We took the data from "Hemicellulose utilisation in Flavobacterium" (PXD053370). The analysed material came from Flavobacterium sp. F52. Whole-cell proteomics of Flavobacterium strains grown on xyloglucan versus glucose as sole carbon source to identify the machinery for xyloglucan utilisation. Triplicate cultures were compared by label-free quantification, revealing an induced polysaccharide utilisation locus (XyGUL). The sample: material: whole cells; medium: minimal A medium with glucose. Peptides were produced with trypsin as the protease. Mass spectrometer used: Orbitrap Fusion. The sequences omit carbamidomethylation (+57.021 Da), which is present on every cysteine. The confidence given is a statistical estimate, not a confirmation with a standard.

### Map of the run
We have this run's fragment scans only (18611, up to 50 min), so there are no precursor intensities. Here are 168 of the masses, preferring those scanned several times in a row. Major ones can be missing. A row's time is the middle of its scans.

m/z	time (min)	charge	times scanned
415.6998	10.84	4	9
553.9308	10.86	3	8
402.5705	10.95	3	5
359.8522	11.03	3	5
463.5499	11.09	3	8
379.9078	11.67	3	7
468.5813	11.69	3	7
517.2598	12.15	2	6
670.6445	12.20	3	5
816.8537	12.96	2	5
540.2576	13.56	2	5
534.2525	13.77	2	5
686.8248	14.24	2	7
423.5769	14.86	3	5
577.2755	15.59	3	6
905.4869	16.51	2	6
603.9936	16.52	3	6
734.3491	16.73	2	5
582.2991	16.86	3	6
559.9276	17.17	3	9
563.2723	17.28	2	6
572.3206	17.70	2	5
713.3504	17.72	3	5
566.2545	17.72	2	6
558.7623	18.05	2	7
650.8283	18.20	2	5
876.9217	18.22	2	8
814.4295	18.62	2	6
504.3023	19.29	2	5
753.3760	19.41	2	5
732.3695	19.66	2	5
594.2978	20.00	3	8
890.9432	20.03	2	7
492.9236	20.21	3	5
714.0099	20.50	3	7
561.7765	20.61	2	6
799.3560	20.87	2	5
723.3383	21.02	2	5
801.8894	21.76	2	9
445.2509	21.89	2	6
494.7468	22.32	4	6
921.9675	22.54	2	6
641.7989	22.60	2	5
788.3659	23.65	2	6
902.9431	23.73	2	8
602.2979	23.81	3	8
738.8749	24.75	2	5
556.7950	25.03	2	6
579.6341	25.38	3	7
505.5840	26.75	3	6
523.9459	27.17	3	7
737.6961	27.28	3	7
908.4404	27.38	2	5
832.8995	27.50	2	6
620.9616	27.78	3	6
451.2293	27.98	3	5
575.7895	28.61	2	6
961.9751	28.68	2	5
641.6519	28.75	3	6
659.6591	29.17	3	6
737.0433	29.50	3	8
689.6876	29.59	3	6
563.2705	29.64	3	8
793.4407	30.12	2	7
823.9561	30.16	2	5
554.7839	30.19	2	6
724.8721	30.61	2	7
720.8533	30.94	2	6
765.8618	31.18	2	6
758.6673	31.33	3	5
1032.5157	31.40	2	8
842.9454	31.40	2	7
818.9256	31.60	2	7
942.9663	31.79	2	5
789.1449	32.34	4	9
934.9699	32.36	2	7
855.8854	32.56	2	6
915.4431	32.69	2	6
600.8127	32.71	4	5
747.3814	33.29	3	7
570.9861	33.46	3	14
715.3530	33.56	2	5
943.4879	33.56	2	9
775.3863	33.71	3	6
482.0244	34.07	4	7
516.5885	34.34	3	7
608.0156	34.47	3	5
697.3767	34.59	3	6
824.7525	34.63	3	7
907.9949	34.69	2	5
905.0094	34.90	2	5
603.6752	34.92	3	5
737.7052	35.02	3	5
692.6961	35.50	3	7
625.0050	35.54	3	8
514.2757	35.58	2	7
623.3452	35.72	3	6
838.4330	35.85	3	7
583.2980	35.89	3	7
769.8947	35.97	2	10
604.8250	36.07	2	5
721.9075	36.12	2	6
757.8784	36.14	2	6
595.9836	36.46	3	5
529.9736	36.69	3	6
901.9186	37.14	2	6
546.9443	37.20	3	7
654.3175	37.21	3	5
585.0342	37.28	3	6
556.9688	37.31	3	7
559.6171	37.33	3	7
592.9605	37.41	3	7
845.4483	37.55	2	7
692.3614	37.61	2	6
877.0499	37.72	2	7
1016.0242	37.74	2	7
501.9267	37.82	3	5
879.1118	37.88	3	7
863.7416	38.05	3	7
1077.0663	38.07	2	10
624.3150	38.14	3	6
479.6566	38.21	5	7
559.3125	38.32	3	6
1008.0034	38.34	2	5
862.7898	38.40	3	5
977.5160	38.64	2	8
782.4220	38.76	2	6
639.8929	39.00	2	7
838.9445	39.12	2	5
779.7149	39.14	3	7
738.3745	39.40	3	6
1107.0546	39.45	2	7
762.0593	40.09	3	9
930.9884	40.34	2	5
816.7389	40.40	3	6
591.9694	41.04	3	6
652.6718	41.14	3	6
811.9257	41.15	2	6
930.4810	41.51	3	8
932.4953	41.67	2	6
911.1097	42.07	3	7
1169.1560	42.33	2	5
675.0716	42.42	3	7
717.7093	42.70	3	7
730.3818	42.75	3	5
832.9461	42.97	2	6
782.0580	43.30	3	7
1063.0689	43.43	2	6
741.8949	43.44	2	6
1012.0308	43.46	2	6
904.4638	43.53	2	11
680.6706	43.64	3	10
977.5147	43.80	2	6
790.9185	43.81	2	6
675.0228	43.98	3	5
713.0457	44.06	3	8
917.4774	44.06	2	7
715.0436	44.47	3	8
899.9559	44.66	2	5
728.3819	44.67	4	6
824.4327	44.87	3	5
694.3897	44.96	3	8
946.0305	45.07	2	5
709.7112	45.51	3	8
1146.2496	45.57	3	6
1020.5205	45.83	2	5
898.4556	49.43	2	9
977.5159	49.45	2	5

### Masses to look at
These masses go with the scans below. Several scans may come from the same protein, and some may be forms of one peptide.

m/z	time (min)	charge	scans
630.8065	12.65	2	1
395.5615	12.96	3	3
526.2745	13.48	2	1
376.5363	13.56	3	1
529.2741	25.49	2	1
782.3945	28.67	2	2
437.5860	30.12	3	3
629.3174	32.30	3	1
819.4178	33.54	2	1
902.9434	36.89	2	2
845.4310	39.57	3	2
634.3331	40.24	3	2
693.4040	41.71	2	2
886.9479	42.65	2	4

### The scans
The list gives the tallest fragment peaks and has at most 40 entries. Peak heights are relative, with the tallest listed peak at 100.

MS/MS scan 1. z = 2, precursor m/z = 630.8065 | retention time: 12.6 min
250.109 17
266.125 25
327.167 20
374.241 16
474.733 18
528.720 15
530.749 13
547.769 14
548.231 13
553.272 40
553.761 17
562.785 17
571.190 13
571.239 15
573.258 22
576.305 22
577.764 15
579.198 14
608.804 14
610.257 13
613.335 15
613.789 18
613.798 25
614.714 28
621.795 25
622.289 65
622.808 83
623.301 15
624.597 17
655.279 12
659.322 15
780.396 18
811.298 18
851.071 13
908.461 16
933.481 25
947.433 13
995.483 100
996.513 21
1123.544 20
Identified fragments: {"y10": 995.483, "prec-NH3++": 622.289, "y11-H2O++": 553.272, "b2": 266.125, "prec-H2O++": 621.795, "y6": 576.305, "y11": 1123.544, "y8": 780.396, "y11-NH3++": 553.761, "y9": 908.461}
Top hit: HQSQGFGSTGVR
Probability: 0.90
Source protein: Mycothiol S-conjugate amidase (mca, A0AAC9D506, Flavobacterium anhuiense)

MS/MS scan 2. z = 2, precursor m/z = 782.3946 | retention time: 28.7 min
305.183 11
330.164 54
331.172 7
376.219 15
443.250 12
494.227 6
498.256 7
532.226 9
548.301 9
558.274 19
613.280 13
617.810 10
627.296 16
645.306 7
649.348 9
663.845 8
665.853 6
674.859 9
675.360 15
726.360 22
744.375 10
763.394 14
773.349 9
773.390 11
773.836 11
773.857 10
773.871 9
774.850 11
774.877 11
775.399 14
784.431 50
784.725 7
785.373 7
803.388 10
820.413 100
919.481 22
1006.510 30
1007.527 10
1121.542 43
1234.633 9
Identified fragments: {"y9": 820.413, "b3": 330.164, "y12": 1121.542, "y11": 1006.510, "y10": 919.481, "b7-H2O": 726.360, "b5": 558.274, "b6-H2O": 627.296, "y4": 376.219, "y8": 763.394, "b4": 443.250, "prec-H2O++": 773.390, "y3": 305.183, "y13++": 617.810, "b7": 744.375, "y9-NH3": 803.388, "y7": 649.348, "prec-NH3++": 773.871, "y13": 1234.633, "y6": 548.301, "b6": 645.306}
Top hit: TDILDSVGNTTAATGK
Probability: 0.99
Source protein: Putative K(+)-stimulated pyrophosphate-energized sodium pump (hppA, A0ABY0L6L5, Flavobacterium anhuiense)

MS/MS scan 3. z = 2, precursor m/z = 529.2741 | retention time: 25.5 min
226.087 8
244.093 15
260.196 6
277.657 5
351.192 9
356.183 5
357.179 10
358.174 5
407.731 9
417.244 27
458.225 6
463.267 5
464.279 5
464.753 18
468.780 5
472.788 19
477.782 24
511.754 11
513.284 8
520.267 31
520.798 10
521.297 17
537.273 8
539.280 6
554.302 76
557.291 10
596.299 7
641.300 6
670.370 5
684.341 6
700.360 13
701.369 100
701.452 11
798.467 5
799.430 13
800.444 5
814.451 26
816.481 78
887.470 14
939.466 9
Identified fragments: {"y5": 701.369, "y4": 554.302, "prec-H2O++": 520.267, "y3": 417.244, "y6": 814.451, "y7++": 464.753, "b2": 244.093, "b3": 357.179, "y6++": 407.731, "y5++": 351.192, "y4-NH3": 537.273, "b5": 641.300, "y5-NH3": 684.341, "y4++": 277.657}
Top hit: ENLFHIER
Probability: 0.99
Source protein: arginine deiminase (arcA_2, A0AAC9D4N2, Flavobacterium anhuiense)

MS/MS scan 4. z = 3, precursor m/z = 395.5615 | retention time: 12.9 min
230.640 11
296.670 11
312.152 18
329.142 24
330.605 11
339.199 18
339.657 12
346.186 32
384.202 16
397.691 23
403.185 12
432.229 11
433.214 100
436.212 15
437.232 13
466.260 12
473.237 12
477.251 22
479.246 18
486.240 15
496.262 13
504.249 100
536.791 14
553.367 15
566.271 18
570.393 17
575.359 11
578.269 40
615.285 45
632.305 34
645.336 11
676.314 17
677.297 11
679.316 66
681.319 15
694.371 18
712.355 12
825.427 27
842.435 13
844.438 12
Identified fragments: {"y4": 433.214, "y5": 504.249, "y6-NH3": 615.285, "y6": 632.305, "y3": 346.186, "y8-NH3": 825.427, "y9-NH3++": 477.251, "internal PIQ": 339.199, "y5-H2O": 486.240, "b5": 553.367, "y8": 842.435}
Top hit: TLKPIQASGNR
Probability: 0.99

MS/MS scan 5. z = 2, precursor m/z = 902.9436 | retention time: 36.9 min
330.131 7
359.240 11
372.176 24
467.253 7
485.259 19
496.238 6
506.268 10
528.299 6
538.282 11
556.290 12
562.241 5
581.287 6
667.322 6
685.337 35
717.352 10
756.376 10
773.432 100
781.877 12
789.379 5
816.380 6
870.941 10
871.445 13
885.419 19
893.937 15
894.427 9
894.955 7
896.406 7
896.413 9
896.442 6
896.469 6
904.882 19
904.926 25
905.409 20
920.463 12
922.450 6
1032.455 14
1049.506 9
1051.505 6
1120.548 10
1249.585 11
Identified fragments: {"y7": 773.432, "b6": 685.337, "b3": 372.176, "b4": 485.259, "b8": 885.419, "prec-H2O++": 893.937, "b9": 1032.455, "prec-CH4SO++ isotope": 871.445, "b5": 556.290, "y14++": 781.877, "y8": 920.463, "b5-H2O": 538.282, "y11": 1249.585, "y3": 359.240, "y13++": 717.352, "y4": 506.268, "y10": 1120.548, "prec-CH4SO++": 870.941, "b7": 756.376, "y9": 1049.506, "prec-NH3++": 894.427, "b4-H2O": 467.253, "a5": 528.299, "b6-H2O": 667.322}
Top hit: EIELAEAEM(+15.99)PGLM(+15.99)ALR
Probability: 0.99
Source protein: Adenosylhomocysteinase (ahcY, A0ABY0L747, Flavobacterium anhuiense)

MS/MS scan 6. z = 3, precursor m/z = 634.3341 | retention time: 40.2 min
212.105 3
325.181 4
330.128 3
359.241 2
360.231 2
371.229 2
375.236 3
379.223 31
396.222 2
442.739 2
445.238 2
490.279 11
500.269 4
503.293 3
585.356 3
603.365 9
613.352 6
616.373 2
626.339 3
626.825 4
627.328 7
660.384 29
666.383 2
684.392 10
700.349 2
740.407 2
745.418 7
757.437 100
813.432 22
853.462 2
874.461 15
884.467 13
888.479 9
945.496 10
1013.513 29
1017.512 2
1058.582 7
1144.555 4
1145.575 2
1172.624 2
Identified fragments: {"y7": 757.437, "y7++": 379.223, "b9": 1013.513, "y6": 660.384, "b7": 813.432, "b8": 884.467, "y4": 490.279, "b6": 684.392, "y5": 603.365, "y8": 888.479, "b5": 613.352, "b4": 500.269, "b10": 1144.555, "a5": 585.356, "internal EAE": 330.128, "b6-H2O": 666.383, "y3": 359.241, "y7-NH3": 740.407, "b8++": 442.739, "b3": 371.229, "y9": 1017.512}
Top hit: KEIELAEAEMPGLMALR
Probability: 0.99
Source protein: Adenosylhomocysteinase (ahcY, A0ABY0L747, Flavobacterium anhuiense)

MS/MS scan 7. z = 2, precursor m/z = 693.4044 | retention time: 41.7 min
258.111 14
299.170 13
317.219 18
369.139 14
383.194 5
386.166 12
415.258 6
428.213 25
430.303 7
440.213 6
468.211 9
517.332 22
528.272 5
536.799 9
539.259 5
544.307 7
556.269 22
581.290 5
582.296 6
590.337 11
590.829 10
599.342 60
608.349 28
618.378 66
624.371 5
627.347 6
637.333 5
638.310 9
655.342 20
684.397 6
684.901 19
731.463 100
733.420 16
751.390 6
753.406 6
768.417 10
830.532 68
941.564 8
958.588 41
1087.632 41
Identified fragments: {"y7": 731.463, "y8": 830.532, "y6": 618.378, "y11-H2O++": 599.342, "y9": 958.588, "y10": 1087.632, "y11++": 608.349, "b4": 428.213, "b5": 556.269, "y5": 517.332, "b6": 655.342, "y3": 317.219, "b3": 299.170, "internal QEQ": 386.166, "b7": 768.417, "b6-NH3": 638.310, "y9-NH3": 941.564, "y4": 430.303, "prec-H2O++": 684.397, "b7-NH3": 751.390, "a6": 627.347, "a5": 528.272, "b6-H2O": 637.333}
Top hit: GLQEQVITSILGK
Probability: 0.99

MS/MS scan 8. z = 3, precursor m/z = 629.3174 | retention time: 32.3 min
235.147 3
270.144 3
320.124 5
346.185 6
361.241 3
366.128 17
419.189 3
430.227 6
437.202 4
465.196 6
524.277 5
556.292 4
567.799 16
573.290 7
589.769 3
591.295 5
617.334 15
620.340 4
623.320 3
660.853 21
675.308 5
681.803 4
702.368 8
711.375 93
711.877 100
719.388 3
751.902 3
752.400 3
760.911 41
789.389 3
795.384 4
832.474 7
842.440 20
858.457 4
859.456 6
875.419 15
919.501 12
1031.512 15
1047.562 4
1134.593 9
Identified fragments: {"y13++ isotope": 711.877, "y13++": 711.375, "y14++": 760.911, "y12++": 660.853, "y15++": 842.440, "b3": 366.128, "y10++": 567.799, "y11++": 617.334, "y8": 919.501, "y10": 1134.593, "y6-NH3": 702.368, "y7": 832.474, "y5-H2O": 573.290, "b4": 465.196, "y5": 591.295, "y9": 1047.562, "a4": 437.202, "y3": 361.241, "y14-NH3++": 752.400, "y14-H2O++": 751.902, "y6": 719.388}
Top hit: SDYVTSVSQSLKDDTLK
Probability: 0.99
Source protein: GDP-mannose-dependent alpha-(1-6)-phosphatidylinositol monomannoside mannosyltransferase (pimB_2, A0AAC9GJ04, Flavobacterium anhuiense)

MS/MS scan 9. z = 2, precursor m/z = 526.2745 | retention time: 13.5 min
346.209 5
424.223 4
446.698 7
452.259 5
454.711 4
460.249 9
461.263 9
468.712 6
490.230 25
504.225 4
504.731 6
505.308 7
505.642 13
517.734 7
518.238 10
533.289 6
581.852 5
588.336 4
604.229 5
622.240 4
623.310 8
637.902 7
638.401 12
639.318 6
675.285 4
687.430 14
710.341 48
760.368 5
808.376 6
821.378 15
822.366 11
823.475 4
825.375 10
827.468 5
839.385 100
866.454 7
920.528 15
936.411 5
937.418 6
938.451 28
Identified fragments: {"y7": 839.385, "y6": 710.341, "y8": 938.451, "y7-H2O": 821.378, "y7-NH3": 822.366, "y4": 460.249, "y5": 623.310, "y3": 346.209}
Top hit: IVESYNQAK
Probability: 0.99
Source protein: Iron complex transport system substrate-binding protein (SAMN02927916_3866, A0ABY0M0V8, Flavobacterium anhuiense)

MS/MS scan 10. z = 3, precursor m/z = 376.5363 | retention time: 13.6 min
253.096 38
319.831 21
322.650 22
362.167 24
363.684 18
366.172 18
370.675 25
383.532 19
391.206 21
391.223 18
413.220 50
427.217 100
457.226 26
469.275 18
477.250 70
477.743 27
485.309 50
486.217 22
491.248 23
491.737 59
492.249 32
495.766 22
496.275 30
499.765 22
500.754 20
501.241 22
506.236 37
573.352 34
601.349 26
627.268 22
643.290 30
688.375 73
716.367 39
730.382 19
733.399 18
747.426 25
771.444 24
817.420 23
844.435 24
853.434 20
Identified fragments: {"b7++": 427.217, "y4": 485.309, "b2": 253.096, "internal DSFR": 506.236, "b5": 643.290, "b6++": 370.675, "b6-NH3++": 362.167, "y6-NH3": 771.444, "b8++": 491.248, "y8++": 495.766, "internal SFR": 391.206, "b7": 853.434}
Top hit: HDSFRPLQK
Probability: 0.95
Source protein: ATP-dependent DNA helicase RecQ (NU08_3208, A0A444VW76, Flavobacterium anhuiense)

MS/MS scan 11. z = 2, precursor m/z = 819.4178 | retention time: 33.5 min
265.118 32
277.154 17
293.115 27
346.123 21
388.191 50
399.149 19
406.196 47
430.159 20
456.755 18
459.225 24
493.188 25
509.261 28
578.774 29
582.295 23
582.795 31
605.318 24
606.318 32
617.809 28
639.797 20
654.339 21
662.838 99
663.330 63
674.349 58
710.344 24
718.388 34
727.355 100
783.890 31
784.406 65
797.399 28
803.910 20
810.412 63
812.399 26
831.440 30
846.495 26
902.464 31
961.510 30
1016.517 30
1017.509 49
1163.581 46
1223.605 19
Identified fragments: {"y12++": 727.355, "y11++": 662.838, "prec-H2O++": 810.412, "y6": 718.388, "y13++": 783.890, "y8": 961.510, "y7": 846.495, "internal ETDF": 493.188, "y5": 605.318, "internal ETD": 346.123, "y10": 1223.605}
Top hit: AIETDFDKIN(+0.98)ETLK
Probability: 0.85

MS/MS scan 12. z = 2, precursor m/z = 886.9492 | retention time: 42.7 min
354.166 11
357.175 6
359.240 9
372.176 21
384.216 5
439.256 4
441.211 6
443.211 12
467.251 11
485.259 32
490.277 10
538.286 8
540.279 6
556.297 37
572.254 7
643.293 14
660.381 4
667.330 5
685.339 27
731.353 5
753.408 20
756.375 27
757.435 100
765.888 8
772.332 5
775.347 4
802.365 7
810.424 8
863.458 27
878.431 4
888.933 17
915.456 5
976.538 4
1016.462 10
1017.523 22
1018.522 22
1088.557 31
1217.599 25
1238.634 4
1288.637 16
Compared with scan 5, this peptide measures about 31.99 Da lighter. Shared peaks include scan 5's b3, b4, b5, b6, b7 and y3. Moved by the same mass, divided by the ion's charge: that scan's y9 to 1017.523, y10 to 1088.557, y11 to 1217.599, y14++ to 765.888.
Identified fragments: {"y7": 757.435, "b5": 556.297, "b4": 485.259, "y10": 1088.557, "b6": 685.339, "b7": 756.375, "y11": 1217.599, "y9 isotope": 1018.522, "y9": 1017.523, "b3": 372.176, "y12": 1288.637, "internal ELAE": 443.211, "b3-H2O": 354.166, "b4-H2O": 467.251, "y4": 490.277, "b9": 1016.462, "y3": 359.240, "b5-H2O": 538.286, "y14++": 765.888, "b6-H2O": 667.330, "prec-NH3++": 878.431, "y6": 660.381}
Top hit: EIELAEAEMPGLMALR
Probability: 0.99
Source protein: Adenosylhomocysteinase (ahcY, A0ABY0L747, Flavobacterium anhuiense)

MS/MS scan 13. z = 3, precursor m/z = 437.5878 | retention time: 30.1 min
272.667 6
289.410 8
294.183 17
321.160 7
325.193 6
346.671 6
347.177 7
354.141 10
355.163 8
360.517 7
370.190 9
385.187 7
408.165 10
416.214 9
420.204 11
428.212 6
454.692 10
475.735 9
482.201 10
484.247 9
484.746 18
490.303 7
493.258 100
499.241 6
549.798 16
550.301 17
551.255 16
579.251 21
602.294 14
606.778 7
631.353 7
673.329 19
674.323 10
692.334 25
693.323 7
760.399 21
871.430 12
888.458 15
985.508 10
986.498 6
Identified fragments: {"y8++": 493.258, "internal PQESHI": 692.334, "internal PQESH": 579.251, "y6": 760.399, "y8-NH3++": 484.746, "y2": 294.183, "y9++ isotope": 550.301, "y9++": 549.798, "y7": 888.458, "y7-NH3": 871.430, "internal QESH": 482.201, "y8": 985.508, "internal ESH": 354.141, "y8-H2O++": 484.247, "internal PQE": 355.163, "y5": 631.353, "y4++": 272.667}
Top hit: IVIPQESHIFK
Probability: 0.99

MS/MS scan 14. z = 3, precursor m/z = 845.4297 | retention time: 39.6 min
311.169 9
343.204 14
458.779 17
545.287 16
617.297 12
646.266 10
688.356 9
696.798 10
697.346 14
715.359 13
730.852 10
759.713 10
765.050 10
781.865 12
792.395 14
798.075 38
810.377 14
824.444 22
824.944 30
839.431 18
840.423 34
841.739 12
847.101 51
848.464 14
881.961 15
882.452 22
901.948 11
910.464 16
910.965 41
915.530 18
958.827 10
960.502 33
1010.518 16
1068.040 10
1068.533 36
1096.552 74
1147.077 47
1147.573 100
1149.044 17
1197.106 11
Identified fragments: {"y22++ isotope": 1147.573, "y21++": 1096.552, "y22++": 1147.077, "y23+++": 798.075, "y15++ isotope": 824.944, "y15++": 824.444, "prec-H2O+++": 839.431, "y8": 915.530, "y19++": 1010.518, "y17++": 910.464, "y16++": 881.961, "b17++": 810.377, "b8-H2O": 697.346, "b4": 343.204, "b8": 715.359, "b16++": 781.865, "y17-NH3++": 901.948, "y22+++": 765.050, "y20++": 1068.040}
Top hit: AAVTGDTVGDPFKDTSGPSMNILIK
Probability: 0.90
Source protein: Putative K(+)-stimulated pyrophosphate-energized sodium pump (hppA, A0ABY0L6L5, Flavobacterium anhuiense)

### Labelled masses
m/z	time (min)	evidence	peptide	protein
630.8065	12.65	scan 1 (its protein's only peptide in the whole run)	HQSQGFGSTGVR	mca (rests on one peptide)
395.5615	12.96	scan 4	TLKPIQASGNR	-
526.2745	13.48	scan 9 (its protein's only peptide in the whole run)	IVESYNQAK	Iron complex transport system substrate-binding protein (A0ABY0M0V8) (rests on one peptide)
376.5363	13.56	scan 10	HDSFRPLQK	ATP-dependent DNA helicase RecQ (A0A444VW76)
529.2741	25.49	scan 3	ENLFHIER	arginine deiminase (A0AAC9D4N2)
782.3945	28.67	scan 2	TDILDSVGNTTAATGK	hppA
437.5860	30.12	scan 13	IVIPQESHIFK	-
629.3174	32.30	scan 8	SDYVTSVSQSLKDDTLK	GDP-mannose-dependent alpha-(1-6)-phosphatidylinositol monomannoside mannosyltransferase (A0AAC9GJ04)
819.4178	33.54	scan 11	AIETDFDKIN(+0.98)ETLK	-
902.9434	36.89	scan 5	EIELAEAEM(+15.99)PGLM(+15.99)ALR	ahcY
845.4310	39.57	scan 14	AAVTGDTVGDPFKDTSGPSMNILIK	hppA
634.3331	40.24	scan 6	KEIELAEAEMPGLMALR	ahcY
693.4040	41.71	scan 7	GLQEQVITSILGK	-
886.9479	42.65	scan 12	EIELAEAEMPGLMALR	ahcY

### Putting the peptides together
- Scans 2 and 14: 2 peptides of Putative K(+)-stimulated pyrophosphate-energized sodium pump (hppA, A0ABY0L6L5, Flavobacterium anhuiense). These scans cover residues 484-499 and 685-709 of its 839 residues.
- Scans 5, 6 and 12: 2 peptides of Adenosylhomocysteinase (ahcY, A0ABY0L747, Flavobacterium anhuiense). These scans cover residues 24-40 of its 438 residues.